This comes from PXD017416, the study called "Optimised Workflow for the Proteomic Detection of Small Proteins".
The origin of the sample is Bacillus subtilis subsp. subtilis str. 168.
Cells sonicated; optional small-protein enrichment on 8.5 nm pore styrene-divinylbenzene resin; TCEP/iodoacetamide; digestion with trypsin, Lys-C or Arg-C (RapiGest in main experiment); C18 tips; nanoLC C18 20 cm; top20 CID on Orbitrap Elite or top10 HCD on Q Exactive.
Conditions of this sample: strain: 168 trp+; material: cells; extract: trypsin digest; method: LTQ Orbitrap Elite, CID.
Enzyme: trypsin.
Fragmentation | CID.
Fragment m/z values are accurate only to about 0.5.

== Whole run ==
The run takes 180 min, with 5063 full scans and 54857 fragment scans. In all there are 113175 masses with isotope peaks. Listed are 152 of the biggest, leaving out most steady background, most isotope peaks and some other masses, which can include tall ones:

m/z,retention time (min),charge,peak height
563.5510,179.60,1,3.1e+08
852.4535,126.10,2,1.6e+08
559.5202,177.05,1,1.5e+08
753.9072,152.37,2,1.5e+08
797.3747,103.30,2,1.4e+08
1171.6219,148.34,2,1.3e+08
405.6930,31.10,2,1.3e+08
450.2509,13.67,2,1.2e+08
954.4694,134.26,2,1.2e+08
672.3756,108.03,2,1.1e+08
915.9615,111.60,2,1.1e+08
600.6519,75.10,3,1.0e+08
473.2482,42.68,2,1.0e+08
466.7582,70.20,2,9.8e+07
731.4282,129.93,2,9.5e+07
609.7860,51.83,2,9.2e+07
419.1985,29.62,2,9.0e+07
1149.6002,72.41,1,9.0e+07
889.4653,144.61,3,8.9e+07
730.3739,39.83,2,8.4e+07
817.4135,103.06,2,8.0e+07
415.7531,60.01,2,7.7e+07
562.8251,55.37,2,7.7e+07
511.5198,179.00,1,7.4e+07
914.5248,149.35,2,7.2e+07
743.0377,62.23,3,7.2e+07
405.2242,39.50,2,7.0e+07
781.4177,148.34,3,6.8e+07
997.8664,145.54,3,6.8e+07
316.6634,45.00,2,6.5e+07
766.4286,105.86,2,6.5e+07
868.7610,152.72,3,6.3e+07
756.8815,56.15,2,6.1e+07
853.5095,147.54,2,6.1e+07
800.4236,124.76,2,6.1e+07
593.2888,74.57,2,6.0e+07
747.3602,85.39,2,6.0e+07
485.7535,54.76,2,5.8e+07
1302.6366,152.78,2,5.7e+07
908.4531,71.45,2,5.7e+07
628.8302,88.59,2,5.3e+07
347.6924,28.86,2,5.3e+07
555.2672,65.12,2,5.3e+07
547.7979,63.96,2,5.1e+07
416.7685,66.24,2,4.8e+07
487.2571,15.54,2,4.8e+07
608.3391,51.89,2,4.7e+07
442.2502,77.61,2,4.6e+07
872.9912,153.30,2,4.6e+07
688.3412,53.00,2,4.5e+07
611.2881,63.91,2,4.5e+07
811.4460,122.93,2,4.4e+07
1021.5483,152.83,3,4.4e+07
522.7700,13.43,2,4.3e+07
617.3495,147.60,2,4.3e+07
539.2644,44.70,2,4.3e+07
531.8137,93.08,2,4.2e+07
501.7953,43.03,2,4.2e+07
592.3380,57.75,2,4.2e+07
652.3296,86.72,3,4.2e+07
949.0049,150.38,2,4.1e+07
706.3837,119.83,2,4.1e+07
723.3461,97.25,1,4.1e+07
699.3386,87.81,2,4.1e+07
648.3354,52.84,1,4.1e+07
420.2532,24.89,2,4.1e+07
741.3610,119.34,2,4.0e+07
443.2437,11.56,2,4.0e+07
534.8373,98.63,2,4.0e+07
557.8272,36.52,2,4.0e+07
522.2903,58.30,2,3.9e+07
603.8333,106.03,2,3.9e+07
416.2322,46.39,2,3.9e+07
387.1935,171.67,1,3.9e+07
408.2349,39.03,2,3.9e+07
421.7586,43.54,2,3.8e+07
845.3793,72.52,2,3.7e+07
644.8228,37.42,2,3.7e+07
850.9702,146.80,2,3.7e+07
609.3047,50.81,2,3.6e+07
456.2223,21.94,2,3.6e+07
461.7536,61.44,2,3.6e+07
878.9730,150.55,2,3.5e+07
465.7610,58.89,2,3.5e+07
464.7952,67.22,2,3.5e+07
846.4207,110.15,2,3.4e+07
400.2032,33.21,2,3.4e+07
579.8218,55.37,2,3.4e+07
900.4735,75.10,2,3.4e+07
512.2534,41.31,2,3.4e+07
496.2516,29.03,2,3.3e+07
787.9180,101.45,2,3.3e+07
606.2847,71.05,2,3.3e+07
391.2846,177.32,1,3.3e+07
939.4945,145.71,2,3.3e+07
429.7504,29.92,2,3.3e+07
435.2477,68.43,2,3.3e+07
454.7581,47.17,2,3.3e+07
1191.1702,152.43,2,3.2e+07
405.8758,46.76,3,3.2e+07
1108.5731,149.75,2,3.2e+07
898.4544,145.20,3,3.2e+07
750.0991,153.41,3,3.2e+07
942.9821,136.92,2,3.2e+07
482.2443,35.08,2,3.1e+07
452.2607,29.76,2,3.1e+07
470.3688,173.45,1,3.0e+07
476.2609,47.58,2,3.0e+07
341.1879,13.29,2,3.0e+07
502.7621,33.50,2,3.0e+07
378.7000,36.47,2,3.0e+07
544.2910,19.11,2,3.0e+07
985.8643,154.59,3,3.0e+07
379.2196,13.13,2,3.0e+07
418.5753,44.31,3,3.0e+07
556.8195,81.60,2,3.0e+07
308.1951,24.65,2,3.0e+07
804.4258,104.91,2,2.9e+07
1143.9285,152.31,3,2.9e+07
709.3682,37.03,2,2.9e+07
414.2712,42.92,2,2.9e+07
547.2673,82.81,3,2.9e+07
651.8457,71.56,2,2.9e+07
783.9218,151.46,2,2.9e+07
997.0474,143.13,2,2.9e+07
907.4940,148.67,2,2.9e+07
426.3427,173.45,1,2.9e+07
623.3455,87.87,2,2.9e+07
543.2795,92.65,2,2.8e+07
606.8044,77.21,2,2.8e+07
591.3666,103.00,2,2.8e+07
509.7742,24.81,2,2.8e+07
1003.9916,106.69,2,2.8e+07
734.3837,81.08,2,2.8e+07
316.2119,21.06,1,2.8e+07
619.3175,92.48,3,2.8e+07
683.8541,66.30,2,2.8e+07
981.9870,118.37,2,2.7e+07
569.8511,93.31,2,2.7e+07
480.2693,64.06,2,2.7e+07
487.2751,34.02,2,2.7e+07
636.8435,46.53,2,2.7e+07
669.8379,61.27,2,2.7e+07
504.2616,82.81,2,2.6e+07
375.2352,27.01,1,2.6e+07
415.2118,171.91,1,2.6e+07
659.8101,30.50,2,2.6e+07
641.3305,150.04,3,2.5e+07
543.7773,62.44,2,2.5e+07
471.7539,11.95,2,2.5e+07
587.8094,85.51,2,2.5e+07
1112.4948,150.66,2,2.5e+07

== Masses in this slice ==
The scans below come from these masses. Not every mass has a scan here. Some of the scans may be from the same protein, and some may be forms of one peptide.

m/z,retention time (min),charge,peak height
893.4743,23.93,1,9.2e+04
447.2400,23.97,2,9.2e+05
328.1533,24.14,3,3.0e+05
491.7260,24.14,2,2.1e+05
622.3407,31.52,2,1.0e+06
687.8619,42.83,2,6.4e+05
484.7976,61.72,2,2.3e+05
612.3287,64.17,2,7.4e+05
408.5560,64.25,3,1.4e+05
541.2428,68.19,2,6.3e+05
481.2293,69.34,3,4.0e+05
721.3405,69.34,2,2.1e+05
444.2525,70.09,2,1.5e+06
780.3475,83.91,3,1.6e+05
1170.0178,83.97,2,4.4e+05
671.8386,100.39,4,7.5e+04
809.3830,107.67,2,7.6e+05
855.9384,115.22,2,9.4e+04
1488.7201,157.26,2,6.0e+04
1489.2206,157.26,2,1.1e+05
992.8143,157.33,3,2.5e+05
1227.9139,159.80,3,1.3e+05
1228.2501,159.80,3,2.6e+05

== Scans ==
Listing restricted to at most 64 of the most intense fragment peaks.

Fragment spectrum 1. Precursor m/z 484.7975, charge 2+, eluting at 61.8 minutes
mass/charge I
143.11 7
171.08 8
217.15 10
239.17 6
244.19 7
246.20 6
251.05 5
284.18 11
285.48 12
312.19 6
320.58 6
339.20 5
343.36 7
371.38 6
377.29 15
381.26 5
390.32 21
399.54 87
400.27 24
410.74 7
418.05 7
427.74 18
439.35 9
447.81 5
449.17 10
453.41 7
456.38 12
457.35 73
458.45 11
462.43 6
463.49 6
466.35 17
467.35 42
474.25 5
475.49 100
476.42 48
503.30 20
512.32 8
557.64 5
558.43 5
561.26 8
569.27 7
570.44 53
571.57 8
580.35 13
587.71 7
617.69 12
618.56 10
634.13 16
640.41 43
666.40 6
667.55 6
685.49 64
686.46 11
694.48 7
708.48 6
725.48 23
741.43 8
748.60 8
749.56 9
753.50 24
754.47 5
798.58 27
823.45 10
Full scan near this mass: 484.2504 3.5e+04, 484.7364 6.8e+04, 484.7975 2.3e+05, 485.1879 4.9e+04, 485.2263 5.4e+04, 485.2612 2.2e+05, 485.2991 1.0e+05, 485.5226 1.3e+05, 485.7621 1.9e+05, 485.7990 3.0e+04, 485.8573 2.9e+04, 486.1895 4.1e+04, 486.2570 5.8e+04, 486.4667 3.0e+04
ID: GLLDIGRPK (prob. 0.99)
Source protein: Putative NADP-dependent oxidoreductase YfmJ (yfmJ, O34812)
Assigned peaks:
143.11,a2
171.08,b2
244.19,y2
284.18,b3
343.36,y6(2+)
381.26,b4-H2O
400.27,y3
439.35,y4-H2O
456.38,y8(2+)
457.35,y4
458.45,y4 iso1
475.49,prec-H2O(2+)
512.32,b5
569.27,b6
570.44,y5
571.57,y5 iso1
685.49,y6
686.46,y6 iso1
708.48,b7-NH3
725.48,b7
798.58,y7

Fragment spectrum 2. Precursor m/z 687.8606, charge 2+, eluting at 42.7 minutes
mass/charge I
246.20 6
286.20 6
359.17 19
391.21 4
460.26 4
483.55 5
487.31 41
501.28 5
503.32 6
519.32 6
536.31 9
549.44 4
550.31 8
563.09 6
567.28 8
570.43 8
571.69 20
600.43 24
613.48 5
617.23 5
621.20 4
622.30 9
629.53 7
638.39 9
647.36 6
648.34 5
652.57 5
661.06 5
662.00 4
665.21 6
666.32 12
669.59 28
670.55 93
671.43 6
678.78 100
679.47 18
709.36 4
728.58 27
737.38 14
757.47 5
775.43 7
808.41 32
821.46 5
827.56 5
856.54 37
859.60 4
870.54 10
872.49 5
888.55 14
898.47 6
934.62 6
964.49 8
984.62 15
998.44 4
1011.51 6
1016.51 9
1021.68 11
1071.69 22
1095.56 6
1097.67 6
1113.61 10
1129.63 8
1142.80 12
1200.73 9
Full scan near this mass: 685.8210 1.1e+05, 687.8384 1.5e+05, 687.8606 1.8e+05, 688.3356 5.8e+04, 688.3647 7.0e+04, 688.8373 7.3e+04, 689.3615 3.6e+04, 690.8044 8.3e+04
ID: MTASQQQIQLAR (prob. 0.99)
Source protein: Putative NADP-dependent oxidoreductase YfmJ (yfmJ, O34812)
Assigned peaks:
246.20,y2
286.20,b3-H2O
359.17,y3
391.21,b4
487.31,y4
501.28,b5-H2O
519.32,b5
536.31,y9(2+)
600.43,y5
622.30,y11(2+)
647.36,b6
678.78,prec-H2O(2+)
728.58,y6
757.47,b7-H2O
775.43,b7
856.54,y7
870.54,b8-H2O
888.55,b8
984.62,y8
998.44,b9-H2O
1016.51,b9
1071.69,y9
1129.63,b10
1142.80,y10
1200.73,b11

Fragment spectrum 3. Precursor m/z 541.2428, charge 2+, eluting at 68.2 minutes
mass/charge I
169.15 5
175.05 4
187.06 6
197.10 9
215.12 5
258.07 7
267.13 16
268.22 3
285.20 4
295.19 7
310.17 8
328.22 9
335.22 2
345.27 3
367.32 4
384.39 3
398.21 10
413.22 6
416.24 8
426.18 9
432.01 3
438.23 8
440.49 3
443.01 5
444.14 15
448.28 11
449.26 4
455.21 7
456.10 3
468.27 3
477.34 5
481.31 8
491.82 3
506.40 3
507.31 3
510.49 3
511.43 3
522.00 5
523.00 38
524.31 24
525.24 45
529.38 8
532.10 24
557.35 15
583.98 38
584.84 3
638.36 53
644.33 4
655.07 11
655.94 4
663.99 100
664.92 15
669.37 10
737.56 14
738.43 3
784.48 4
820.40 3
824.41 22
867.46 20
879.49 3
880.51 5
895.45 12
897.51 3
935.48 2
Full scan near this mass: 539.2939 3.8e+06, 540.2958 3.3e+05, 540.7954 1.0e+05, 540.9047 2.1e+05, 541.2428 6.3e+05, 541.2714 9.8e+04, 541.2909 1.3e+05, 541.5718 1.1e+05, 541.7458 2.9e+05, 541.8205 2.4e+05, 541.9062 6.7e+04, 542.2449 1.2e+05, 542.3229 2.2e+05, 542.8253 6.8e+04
ID: ADAWLSC[Carbamidomethyl]MK (prob. 0.99)
Source protein: Group 2 truncated hemoglobin YjbI (yjbI, O31607)
Assigned peaks:
169.15,b2-H2O
187.06,b2
258.07,b3
416.24,a4
426.18,b4-H2O
438.23,y3
444.14,b4
448.28,y7(2+)
507.31,y4-H2O
525.24,y4
532.10,prec-H2O(2+)
557.35,b5
638.36,y5
644.33,b6
824.41,y6
895.45,y7
935.48,b8

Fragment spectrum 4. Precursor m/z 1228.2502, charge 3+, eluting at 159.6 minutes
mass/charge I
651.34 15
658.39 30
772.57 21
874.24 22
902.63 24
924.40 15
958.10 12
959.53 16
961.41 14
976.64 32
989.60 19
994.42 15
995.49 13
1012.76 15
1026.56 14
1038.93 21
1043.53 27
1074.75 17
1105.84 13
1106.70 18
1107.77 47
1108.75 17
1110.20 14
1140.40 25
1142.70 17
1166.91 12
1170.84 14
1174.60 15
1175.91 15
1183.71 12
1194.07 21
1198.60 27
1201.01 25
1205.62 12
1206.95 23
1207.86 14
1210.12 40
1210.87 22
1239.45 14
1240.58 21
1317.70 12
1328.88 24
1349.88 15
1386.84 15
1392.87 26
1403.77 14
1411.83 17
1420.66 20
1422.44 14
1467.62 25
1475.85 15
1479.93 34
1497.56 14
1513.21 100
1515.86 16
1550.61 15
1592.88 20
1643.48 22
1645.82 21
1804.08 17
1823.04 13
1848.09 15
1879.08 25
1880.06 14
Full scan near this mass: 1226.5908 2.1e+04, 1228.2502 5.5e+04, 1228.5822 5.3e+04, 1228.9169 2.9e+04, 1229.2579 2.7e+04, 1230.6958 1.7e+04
ID: ALQNAC[Carbamidomethyl]PDGVDVYFDNVGGPISDAVMNLLNEFAR as its M+1 isotope (prob. 0.90)
Source protein: Putative NADP-dependent oxidoreductase YfmJ (yfmJ, O34812)
Assigned peaks:
658.39,b6
874.24,y16(2+)
902.63,y17(2+)
976.64,y8
1026.56,b10
1107.77,y9
1108.75,y9 iso1
1140.40,y21(2+)
1206.95,y10
1207.86,y10 iso1
1240.58,b12
1328.88,y24(2+)
1386.84,b13-NH3
1392.87,y12
1403.77,b13
1467.62,b28(2+)
1479.93,y13
1513.21,y28(2+)
1592.88,y14 or y29(2+)
1804.08,y17
1879.08,b17
1880.06,b17 iso1

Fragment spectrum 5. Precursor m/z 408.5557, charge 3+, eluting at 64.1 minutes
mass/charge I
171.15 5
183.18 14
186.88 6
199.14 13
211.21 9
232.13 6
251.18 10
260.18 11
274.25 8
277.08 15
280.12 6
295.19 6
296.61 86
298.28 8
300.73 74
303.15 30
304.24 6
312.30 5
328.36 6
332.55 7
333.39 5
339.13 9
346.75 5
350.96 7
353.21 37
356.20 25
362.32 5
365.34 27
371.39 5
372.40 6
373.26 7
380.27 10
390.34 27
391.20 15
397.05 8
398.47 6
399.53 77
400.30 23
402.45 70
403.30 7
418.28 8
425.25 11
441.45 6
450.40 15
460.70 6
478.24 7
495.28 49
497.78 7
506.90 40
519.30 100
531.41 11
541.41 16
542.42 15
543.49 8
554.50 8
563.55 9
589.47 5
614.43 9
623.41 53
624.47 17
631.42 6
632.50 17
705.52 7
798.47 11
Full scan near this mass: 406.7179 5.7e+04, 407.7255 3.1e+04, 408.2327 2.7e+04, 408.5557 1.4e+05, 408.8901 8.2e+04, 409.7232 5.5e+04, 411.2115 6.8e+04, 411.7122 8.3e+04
ID: HLPFPITNER (prob. 0.99)
Source protein: Group 2 truncated hemoglobin YjbI (yjbI, O31607)
Assigned peaks:
251.18,b2
260.18,y4(2+)
296.61,b5(2+)
353.21,b6(2+)
365.34,y6(2+)
418.28,y3
460.70,b8(2+)
495.28,b4
519.30,y4
632.50,y5
705.52,b6

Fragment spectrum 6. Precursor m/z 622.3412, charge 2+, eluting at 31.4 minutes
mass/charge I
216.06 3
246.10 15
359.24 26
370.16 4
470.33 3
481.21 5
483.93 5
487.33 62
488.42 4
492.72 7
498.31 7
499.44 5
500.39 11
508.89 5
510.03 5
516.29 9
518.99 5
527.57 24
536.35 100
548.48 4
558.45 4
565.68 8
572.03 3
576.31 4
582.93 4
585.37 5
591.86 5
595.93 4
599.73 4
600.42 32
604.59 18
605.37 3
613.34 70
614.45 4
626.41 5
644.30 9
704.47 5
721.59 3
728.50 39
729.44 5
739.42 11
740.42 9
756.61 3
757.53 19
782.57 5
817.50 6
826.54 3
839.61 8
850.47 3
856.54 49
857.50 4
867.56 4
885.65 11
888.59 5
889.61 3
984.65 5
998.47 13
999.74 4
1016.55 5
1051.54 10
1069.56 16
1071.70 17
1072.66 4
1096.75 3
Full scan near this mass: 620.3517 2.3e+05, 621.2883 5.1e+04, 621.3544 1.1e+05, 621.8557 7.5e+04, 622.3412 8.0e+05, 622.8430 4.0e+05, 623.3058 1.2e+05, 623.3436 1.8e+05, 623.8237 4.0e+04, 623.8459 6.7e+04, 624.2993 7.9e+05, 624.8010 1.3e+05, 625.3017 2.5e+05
Compared with scan 2, this peptide measures about 131.04 Da lighter. Shared peaks include scan 2's y3, y4, y5, y6, y7, y8, y9 and y9(2+). Shifted by that mass: that scan's b6 to 516.29 (b5 here), b7 to 644.30 (b6 here), b8 to 757.53 (b7 here), b9 to 885.65 (b8 here), b10 to 998.47 (b9 here).
ID: TASQQQIQLAR (prob. 0.99)
Source protein: Putative NADP-dependent oxidoreductase YfmJ (yfmJ, O34812)
Assigned peaks:
246.10,y2
359.24,y3
370.16,b4-H2O
470.33,y4-NH3
487.33,y4
488.42,y4 iso1
498.31,b5-H2O
516.29,b5
527.57,y9-H2O(2+)
536.35,y9(2+)
600.42,y5
613.34,prec-H2O(2+)
626.41,b6-H2O
644.30,b6
728.50,y6
739.42,b7-H2O
757.53,b7
856.54,y7
867.56,b8-H2O
885.65,b8
984.65,y8
998.47,b9
1051.54,b10-H2O
1069.56,b10
1071.70,y9
1072.66,y9 iso1

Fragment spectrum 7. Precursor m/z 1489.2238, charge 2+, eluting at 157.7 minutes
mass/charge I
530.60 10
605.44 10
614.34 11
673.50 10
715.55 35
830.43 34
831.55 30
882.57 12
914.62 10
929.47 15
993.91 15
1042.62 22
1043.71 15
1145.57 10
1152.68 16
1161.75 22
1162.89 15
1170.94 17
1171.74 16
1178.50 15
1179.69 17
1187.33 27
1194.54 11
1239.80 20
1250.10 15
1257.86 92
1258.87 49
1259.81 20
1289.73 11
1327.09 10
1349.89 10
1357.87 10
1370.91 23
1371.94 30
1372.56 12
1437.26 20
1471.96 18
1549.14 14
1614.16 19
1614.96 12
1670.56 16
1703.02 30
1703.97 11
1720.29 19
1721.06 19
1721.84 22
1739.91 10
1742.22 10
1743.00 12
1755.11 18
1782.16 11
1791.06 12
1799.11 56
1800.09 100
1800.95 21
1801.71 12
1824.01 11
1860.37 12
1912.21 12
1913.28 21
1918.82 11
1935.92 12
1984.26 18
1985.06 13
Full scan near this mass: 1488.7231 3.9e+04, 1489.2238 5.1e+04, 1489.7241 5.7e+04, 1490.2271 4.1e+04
ID: GQSFNAPYEAIGEELLSQ[Deamidated]LVDTFYER (prob. 0.45) or GQSFN[Deamidated]APYEAIGEELLSQLVDTFYER (prob. 0.30) or GQSFNAPYEAIGEELLSQLVDTFYER as its M+1 isotope (prob. 0.10) or something else (prob. 0.15)
A deamidated peptide is hard to tell from a heavier isotope of the unmodified one.
Source protein: Group 2 truncated hemoglobin YjbI (yjbI, O31607)
Assigned peaks (first sequence):
605.44,b6
614.34,y4
715.55,y5
830.43,y6
929.47,y7
1042.62,y8
1043.71,y8 iso1
1161.75,b11-NH3
1162.89,b11-NH3 iso1
1178.50,y20-H2O(2+) or b11
1187.33,y20(2+)
1371.94,y11
1614.16,y13
1614.96,y13 iso1
1703.02,b16-NH3
1703.97,b16-NH3 iso1
1743.00,y14
1782.16,y15-H2O
1800.09,y15
1800.95,y15 iso1
1913.28,y16
1984.26,y17

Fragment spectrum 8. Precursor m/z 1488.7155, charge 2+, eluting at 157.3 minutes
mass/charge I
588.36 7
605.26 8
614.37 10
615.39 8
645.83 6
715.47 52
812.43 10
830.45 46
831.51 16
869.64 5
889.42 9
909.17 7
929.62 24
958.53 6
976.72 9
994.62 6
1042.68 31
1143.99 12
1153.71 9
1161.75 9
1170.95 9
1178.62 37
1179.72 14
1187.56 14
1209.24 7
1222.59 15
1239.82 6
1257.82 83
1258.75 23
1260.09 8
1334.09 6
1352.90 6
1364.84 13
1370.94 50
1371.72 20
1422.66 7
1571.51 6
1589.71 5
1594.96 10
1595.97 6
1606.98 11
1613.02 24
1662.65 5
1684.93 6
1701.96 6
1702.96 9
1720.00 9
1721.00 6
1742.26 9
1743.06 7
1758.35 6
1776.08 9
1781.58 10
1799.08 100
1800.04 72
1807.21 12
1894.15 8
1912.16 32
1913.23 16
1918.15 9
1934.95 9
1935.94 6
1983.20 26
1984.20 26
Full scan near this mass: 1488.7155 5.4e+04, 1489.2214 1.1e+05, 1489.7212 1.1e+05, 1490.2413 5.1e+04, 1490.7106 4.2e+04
ID: GQSFNAPYEAIGEELLSQLVDTFYER (prob. 0.99)
Source protein: Group 2 truncated hemoglobin YjbI (yjbI, O31607)
Assigned peaks:
588.36,b6-NH3
614.37,y4
715.47,y5
830.45,y6
831.51,y6 iso1
929.62,y7
976.72,b9-H2O
994.62,b9
1042.68,y8
1153.71,y9-NH3
1161.75,b11-NH3
1170.95,y9
1178.62,b11
1179.72,b11 iso1
1222.59,y21(2+)
1239.82,y10-H2O
1257.82,y10
1258.75,y10 iso1
1364.84,b13
1370.94,y11
1594.96,y13-H2O
1606.98,b15
1613.02,y13
1701.96,b16-H2O
1702.96,b16-NH3
1720.00,b16
1721.00,b16 iso1
1799.08,y15
1800.04,y15 iso1
1894.15,y16-H2O
1912.16,y16
1913.23,y16 iso1
1918.15,b18-NH3
1934.95,b18
1935.94,b18 iso1
1983.20,y17
1984.20,y17 iso1

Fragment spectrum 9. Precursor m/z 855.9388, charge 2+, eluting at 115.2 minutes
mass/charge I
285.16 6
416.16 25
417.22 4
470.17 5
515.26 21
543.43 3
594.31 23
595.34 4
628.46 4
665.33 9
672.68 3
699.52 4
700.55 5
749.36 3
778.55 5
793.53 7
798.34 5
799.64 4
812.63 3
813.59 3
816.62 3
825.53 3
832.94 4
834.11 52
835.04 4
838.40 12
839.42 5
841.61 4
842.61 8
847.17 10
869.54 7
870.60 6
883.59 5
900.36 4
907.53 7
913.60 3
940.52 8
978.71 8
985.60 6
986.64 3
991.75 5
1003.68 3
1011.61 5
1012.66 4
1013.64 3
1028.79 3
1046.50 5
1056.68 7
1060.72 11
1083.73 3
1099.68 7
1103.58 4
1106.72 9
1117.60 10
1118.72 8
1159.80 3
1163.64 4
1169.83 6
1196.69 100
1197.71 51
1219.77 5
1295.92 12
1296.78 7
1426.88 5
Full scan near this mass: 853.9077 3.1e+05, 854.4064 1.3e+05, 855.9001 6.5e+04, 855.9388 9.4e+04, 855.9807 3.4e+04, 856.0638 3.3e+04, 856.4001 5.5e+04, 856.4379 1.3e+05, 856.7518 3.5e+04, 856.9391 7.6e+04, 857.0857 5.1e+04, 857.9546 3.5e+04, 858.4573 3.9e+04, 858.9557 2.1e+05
ID: [Carbamidomethyl]-LNMVPDAAEAVIEGPK (prob. 0.40) or something else (prob. 0.60)
Source protein: Putative dipeptidase YtjP (ytjP, O34944), if the peptide is right
Assigned peaks:
285.16,b2
416.16,b3
417.22,b3 iso1
515.26,b4
543.43,y5
594.31,b5-H2O
699.52,a6
798.34,b7
825.53,y8-NH3
842.61,y8
847.17,prec-H2O(2+)
869.54,b8
913.60,y9
1099.68,y11
1196.69,y12
1197.71,y12 iso1
1295.92,y13
1296.78,y13 iso1
1426.88,y14

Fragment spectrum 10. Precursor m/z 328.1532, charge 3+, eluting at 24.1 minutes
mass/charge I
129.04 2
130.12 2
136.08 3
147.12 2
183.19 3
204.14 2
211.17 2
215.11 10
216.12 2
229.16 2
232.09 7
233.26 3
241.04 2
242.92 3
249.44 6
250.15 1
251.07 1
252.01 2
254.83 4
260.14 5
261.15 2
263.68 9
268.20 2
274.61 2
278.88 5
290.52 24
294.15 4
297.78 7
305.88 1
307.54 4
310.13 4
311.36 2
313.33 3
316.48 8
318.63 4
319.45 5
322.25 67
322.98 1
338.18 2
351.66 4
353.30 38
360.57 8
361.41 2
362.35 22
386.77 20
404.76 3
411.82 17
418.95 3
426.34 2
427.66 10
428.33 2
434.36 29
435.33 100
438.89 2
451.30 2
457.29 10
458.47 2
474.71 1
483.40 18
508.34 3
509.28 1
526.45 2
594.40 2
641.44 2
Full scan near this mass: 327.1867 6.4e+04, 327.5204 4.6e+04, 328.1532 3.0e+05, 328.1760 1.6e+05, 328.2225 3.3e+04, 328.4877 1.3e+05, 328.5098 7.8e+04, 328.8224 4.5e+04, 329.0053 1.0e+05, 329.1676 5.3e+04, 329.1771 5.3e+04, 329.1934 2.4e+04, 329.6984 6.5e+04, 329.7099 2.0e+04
ID: C[Carbamidomethyl]VEHYFK (prob. 0.99)
Source protein: Putative dipeptidase YtjP (ytjP, O34944)
Assigned peaks:
136.08,imm(Y)
147.12,y1
232.09,a2
260.14,b2
263.68,b4(2+)
294.15,y2
297.78,y4(2+)
322.25,prec-H2O(3+)
353.30,y5-H2O(2+)
362.35,y5(2+)
411.82,y6(2+)
457.29,y3
458.47,y3 iso1
594.40,y4

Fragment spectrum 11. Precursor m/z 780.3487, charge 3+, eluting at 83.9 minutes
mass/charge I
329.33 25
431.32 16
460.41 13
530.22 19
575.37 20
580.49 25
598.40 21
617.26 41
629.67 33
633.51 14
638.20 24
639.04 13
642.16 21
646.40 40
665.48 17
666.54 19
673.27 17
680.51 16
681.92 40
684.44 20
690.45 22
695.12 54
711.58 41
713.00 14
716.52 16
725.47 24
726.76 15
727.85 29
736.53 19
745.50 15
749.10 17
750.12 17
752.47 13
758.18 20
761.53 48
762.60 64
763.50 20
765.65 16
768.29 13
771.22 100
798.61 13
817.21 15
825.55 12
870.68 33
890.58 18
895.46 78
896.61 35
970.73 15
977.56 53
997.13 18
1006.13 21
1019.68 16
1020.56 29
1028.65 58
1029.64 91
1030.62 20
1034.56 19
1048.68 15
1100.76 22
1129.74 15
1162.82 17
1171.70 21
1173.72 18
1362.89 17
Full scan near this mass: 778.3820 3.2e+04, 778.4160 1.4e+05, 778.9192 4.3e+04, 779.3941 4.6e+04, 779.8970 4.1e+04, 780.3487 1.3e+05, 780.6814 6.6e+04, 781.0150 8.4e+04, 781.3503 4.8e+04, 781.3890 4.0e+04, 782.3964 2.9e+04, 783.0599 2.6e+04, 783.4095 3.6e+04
ID: IPVC[Carbamidomethyl]GAISSYNAESEADDMGPR (prob. 0.99)
Source protein: Putative NADP-dependent oxidoreductase YfmJ (yfmJ, O34812)
Assigned peaks:
329.33,y3
460.41,y4
575.37,y5
580.49,y11-H2O(2+) or b6-H2O
598.40,b6
617.26,b12(2+)
646.40,y12(2+)
681.92,b13(2+)
690.45,y6
711.58,b7
716.52,b14-H2O(2+)
725.47,b14(2+)
727.85,y13(2+)
761.53,y7
762.60,y14-H2O(2+)
771.22,y14(2+)
798.61,b8
825.55,b16(2+)
890.58,y8
977.56,y9
997.13,b19-H2O(2+)
1006.13,b19(2+)
1034.56,b20(2+)
1048.68,b10
1162.82,b11
1362.89,b13

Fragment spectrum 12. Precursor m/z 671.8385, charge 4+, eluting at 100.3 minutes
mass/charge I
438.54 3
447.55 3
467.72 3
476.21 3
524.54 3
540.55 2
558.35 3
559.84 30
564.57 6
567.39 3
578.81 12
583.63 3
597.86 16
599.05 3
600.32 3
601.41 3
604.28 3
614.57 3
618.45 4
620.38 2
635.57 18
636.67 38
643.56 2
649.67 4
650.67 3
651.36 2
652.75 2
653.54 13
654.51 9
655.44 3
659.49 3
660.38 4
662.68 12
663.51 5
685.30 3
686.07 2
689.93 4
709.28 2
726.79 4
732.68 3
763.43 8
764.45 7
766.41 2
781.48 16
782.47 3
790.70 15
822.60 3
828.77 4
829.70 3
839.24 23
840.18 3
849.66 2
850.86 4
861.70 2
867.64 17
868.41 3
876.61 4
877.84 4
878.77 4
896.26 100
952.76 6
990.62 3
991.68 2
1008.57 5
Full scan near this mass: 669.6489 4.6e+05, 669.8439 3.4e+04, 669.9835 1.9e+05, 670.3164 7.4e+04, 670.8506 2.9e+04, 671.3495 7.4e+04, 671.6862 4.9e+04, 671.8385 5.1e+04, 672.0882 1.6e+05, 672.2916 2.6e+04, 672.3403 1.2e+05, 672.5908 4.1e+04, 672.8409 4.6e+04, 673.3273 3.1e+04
ID: QFLTQYLGGPPLYTEEHGHPMLR (prob. 0.99)
Source protein: Group 2 truncated hemoglobin YjbI (yjbI, O31607)
Assigned peaks:
559.84,y14(3+)
578.81,y15(3+)
597.86,y16(3+)
618.45,b5
635.57,y17(3+) or y5-H2O
653.54,y5
763.43,b6-H2O
781.48,b6
782.47,b6 iso1
790.70,y13(2+) or b14(2+)
839.24,y14(2+)
867.64,y15(2+)
896.26,y16(2+)
1008.57,b9

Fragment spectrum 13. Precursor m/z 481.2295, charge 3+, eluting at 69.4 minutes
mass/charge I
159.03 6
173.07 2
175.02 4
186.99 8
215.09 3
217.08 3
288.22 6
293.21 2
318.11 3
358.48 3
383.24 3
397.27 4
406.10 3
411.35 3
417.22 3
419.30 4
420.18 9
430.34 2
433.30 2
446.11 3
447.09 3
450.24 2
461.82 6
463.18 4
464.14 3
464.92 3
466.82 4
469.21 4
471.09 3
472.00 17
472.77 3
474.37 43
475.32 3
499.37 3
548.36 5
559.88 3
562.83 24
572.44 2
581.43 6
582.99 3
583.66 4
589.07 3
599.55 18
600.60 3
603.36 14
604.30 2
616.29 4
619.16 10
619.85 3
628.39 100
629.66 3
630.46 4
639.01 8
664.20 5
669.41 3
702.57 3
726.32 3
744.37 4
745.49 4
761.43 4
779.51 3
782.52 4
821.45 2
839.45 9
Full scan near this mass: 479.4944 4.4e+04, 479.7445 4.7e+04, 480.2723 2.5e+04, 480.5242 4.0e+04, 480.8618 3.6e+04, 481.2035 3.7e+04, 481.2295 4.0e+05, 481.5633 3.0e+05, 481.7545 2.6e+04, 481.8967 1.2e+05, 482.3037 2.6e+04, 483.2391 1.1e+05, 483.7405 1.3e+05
ID: DAMDHVGLEGEIR (prob. 0.99)
Source protein: Group 2 truncated hemoglobin YjbI (yjbI, O31607)
Assigned peaks:
186.99,b2
288.22,y2
318.11,b3
417.22,y3
420.18,b8(2+)
433.30,b4
474.37,y4
475.32,y4 iso1
562.83,y10(2+)
603.36,y5
604.30,y5 iso1
628.39,y11(2+)
669.41,b6
726.32,b7
839.45,b8

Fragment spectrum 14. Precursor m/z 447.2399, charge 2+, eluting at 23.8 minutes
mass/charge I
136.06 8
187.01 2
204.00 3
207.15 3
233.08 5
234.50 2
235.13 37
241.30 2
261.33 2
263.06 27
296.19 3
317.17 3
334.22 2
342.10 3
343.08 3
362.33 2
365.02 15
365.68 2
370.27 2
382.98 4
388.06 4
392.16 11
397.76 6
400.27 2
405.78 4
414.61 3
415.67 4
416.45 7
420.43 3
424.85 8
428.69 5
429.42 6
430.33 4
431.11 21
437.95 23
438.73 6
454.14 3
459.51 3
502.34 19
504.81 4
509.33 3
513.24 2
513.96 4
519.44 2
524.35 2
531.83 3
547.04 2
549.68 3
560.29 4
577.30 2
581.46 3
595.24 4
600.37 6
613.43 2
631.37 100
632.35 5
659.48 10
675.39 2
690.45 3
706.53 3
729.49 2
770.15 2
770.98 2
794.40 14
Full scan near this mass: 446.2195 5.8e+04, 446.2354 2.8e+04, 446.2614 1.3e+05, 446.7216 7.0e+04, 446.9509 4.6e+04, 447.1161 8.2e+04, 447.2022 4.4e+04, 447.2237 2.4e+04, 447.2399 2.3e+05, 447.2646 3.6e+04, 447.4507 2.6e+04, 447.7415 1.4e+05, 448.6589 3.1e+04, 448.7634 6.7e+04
ID: VYEGQLGK (prob. 0.98)
Source protein: Putative dipeptidase YtjP (ytjP, O34944)
Assigned peaks:
136.06,imm(Y)
235.13,a2
263.06,b2
317.17,y3
392.16,b3
431.11,b4-H2O
437.95,prec-H2O(2+)
502.34,y5
560.29,b5-NH3
577.30,b5
631.37,y6
632.35,y6 iso1
690.45,b6
794.40,y7

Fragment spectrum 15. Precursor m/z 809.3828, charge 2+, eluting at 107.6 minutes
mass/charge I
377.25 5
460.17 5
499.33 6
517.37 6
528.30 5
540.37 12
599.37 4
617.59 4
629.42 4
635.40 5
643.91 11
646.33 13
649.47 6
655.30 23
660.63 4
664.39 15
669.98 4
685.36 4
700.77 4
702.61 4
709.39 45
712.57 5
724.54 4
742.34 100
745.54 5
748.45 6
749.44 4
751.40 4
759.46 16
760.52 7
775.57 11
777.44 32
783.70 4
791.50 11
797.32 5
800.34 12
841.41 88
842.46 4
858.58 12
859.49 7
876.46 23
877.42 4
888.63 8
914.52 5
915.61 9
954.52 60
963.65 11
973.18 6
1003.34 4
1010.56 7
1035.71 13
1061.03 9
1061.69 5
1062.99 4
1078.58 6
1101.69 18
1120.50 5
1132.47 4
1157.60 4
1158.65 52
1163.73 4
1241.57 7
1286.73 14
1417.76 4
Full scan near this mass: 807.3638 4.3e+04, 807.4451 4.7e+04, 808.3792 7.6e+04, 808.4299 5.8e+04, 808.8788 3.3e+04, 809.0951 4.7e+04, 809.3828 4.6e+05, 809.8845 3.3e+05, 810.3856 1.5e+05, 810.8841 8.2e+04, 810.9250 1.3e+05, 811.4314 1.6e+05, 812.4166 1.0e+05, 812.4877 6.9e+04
ID: SLMQGFIVSDYSDR (prob. 0.99)
Source protein: Putative NADP-dependent oxidoreductase YfmJ (yfmJ, O34812)
Assigned peaks:
377.25,y3
460.17,b4
499.33,b5-H2O
517.37,b5
540.37,y4
643.91,y11(2+)
646.33,b6-H2O
655.30,y5
664.39,b6
709.39,y12(2+)
742.34,y6
759.46,b7-H2O
777.44,b7
800.34,prec-H2O(2+)
841.41,y7
842.46,y7 iso1
858.58,b8-H2O
876.46,b8
877.42,b8 iso1
954.52,y8
963.65,b9
1061.69,b10-NH3
1078.58,b10
1101.69,y9
1158.65,y10
1241.57,b11
1286.73,y11
1417.76,y12

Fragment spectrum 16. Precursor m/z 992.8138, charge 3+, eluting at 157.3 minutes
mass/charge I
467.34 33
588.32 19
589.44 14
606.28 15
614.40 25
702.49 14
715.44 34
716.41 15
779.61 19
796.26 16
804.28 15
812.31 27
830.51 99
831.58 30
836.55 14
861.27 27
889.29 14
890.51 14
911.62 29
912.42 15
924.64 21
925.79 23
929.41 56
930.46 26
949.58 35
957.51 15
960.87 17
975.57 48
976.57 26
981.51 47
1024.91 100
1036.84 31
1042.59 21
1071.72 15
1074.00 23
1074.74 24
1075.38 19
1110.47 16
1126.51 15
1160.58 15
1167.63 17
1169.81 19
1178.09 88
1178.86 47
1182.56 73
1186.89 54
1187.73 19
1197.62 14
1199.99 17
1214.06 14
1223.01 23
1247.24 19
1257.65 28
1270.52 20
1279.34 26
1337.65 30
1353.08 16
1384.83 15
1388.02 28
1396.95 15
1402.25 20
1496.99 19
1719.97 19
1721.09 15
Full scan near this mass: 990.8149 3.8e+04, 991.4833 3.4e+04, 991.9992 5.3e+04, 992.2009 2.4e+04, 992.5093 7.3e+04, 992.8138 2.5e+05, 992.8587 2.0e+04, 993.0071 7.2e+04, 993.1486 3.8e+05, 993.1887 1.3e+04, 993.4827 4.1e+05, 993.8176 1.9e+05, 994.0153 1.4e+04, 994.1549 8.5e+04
Same neutral mass as scan 8, at another charge and at about the same time. The peaks in common include that scan's b16, y4, y5, y6, y7, y8 and y10.
ID: GQSFNAPYEAIGEELLSQLVDTFYER (prob. 0.90)
Source protein: Group 2 truncated hemoglobin YjbI (yjbI, O31607)
Assigned peaks:
467.34,y3
588.32,b6-NH3
614.40,y4
702.49,b7
715.44,y5
716.41,y5 iso1
804.28,b15(2+)
830.51,y6
831.58,y6 iso1
929.41,y7
930.46,y7 iso1
1024.91,b19(2+)
1042.59,y8
1074.00,b20(2+)
1160.58,b11-H2O
1182.56,b22(2+)
1186.89,y20(2+)
1257.65,y10
1279.34,y22(2+)
1353.08,y23(2+)
1719.97,b16
1721.09,b16 iso1

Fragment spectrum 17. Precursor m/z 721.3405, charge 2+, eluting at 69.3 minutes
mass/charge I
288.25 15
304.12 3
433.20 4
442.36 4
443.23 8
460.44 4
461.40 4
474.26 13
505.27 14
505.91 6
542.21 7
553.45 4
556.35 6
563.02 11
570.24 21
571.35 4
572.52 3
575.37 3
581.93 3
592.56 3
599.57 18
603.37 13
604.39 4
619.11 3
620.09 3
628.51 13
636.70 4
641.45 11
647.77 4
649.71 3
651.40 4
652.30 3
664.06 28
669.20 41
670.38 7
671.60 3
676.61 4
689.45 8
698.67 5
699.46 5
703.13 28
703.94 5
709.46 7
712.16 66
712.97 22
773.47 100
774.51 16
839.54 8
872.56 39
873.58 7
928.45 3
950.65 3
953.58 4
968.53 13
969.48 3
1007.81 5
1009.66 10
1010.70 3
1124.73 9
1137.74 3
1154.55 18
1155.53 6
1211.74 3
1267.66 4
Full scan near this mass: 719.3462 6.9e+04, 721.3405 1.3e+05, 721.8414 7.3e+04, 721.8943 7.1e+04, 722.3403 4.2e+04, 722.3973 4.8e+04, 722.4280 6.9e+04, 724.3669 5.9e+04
Same neutral mass as scan 13, in a different charge state and at about the same time. Recurring here: scan 13's b4, b6, b8, y2, y4, y5, y10(2+) and y11(2+).
ID: DAMDHVGLEGEIR (prob. 0.99)
Source protein: Group 2 truncated hemoglobin YjbI (yjbI, O31607)
Assigned peaks:
288.25,y2
433.20,b4
474.26,y4
505.27,y9(2+)
542.21,a5
563.02,y10(2+)
570.24,b5
571.35,b5 iso1
603.37,y5
604.39,y5 iso1
628.51,y11(2+)
651.40,b6-H2O
664.06,y12(2+)
669.20,b6
670.38,b6 iso1
699.46,y6-NH3
712.16,prec-H2O(2+)
773.47,y7
774.51,y7 iso1
839.54,b8
872.56,y8
873.58,y8 iso1
968.53,b9
969.48,b9 iso1
1009.66,y9
1010.70,y9 iso1
1124.73,y10
1154.55,b11
1155.53,b11 iso1
1267.66,b12

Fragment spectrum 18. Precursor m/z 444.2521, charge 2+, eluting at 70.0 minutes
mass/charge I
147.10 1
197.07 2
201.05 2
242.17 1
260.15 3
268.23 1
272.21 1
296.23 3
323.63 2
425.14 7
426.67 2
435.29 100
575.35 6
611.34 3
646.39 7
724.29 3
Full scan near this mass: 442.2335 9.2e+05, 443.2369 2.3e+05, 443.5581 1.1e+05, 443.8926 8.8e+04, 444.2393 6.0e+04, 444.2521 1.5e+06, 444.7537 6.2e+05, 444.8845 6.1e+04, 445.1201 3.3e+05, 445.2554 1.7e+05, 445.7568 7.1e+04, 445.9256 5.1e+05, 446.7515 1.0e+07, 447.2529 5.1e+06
ID: QLAEWLK (prob. 0.85) or something else (prob. 0.15)
Source protein: Putative NADP-dependent oxidoreductase YfmJ (yfmJ, O34812)
Assigned peaks:
147.10,y1
260.15,y2
296.23,b3-NH3
323.63,y5(2+)
425.14,b4-NH3
435.29,prec-H2O(2+)
575.35,y4
611.34,b5-NH3
646.39,y5
724.29,b6-NH3

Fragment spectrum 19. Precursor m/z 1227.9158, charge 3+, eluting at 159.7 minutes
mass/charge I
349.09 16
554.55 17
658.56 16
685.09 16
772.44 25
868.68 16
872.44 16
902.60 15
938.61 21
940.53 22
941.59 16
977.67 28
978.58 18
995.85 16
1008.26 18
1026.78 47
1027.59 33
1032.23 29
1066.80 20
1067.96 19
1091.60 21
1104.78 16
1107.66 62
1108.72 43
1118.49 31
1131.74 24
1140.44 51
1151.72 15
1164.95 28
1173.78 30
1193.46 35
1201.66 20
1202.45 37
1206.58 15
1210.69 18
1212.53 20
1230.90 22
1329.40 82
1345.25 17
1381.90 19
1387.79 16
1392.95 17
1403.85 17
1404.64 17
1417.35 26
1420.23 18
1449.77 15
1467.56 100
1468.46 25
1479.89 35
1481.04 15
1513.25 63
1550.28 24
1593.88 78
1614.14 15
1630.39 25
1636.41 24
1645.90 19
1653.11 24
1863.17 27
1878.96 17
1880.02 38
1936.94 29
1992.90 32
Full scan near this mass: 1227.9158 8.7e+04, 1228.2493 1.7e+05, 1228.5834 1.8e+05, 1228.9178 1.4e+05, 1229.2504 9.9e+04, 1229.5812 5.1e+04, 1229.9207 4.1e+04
ID: ALQNAC[Carbamidomethyl]PDGVDVYFDNVGGPISDAVMNLLNEFAR (prob. 0.90)
Source protein: Putative NADP-dependent oxidoreductase YfmJ (yfmJ, O34812)
Assigned peaks:
554.55,y9(2+)
658.56,b6
902.60,y17(2+)
1026.78,b10
1027.59,b10 iso1
1066.80,y20(2+)
1107.66,y9
1108.72,y9 iso1
1140.44,y21(2+)
1206.58,y10
1392.95,y12
1403.85,b13
1467.56,b28(2+)
1479.89,y13
1481.04,y13 iso1
1636.41,b31-H2O(2+)
1878.96,b17
1992.90,b19

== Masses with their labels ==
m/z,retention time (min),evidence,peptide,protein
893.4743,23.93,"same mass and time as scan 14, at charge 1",VYEGQLGK,ytjP
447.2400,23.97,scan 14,VYEGQLGK,ytjP
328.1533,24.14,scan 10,C[Carbamidomethyl]VEHYFK,ytjP
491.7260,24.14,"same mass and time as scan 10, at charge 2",C[Carbamidomethyl]VEHYFK,ytjP
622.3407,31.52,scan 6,TASQQQIQLAR,yfmJ
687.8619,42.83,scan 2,MTASQQQIQLAR,yfmJ
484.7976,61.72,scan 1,GLLDIGRPK,yfmJ
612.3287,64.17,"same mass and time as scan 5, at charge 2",HLPFPITNER,yjbI
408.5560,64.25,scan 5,HLPFPITNER,yjbI
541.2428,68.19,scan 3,ADAWLSC[Carbamidomethyl]MK,yjbI
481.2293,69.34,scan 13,DAMDHVGLEGEIR,yjbI
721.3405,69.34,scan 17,DAMDHVGLEGEIR,yjbI
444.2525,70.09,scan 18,QLAEWLK,yfmJ
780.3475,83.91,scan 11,IPVC[Carbamidomethyl]GAISSYNAESEADDMGPR,yfmJ
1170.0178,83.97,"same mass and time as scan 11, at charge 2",IPVC[Carbamidomethyl]GAISSYNAESEADDMGPR,yfmJ
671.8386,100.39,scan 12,QFLTQYLGGPPLYTEEHGHPMLR,yjbI
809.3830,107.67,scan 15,SLMQGFIVSDYSDR,yfmJ
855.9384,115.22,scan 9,[Carbamidomethyl]-LNMVPDAAEAVIEGPK (only a guess),"ytjP, if the peptide is right"
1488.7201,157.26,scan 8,GQSFNAPYEAIGEELLSQLVDTFYER,yjbI
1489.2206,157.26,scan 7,GQSFNAPYEAIGEELLSQ[Deamidated]LVDTFYER (uncertain),yjbI
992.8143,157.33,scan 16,GQSFNAPYEAIGEELLSQLVDTFYER,yjbI
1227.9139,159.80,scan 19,ALQNAC[Carbamidomethyl]PDGVDVYFDNVGGPISDAVMNLLNEFAR,yfmJ
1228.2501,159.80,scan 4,ALQNAC[Carbamidomethyl]PDGVDVYFDNVGGPISDAVMNLLNEFAR as its M+1 isotope,yfmJ

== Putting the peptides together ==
- Scans 1, 2, 4, 6, 11, 15, 18 and 19: 7 peptides of Putative NADP-dependent oxidoreductase YfmJ (yfmJ, O34812). These scans cover residues 1-12, 136-144, 207-262, 272-285 and 292-298 of its 339 residues.
- Scans 3, 5, 7, 8, 12, 13, 16 and 17: 5 peptides of Group 2 truncated hemoglobin YjbI (yjbI, O31607). These scans cover residues 2-27, 51-73 and 76-107 of its 132 residues.
- Scans 10 and 14: 2 peptides of Putative dipeptidase YtjP (ytjP, O34944). These scans cover residues 156-162 and 395-402 of its 463 residues. Scan 9 may belong here too.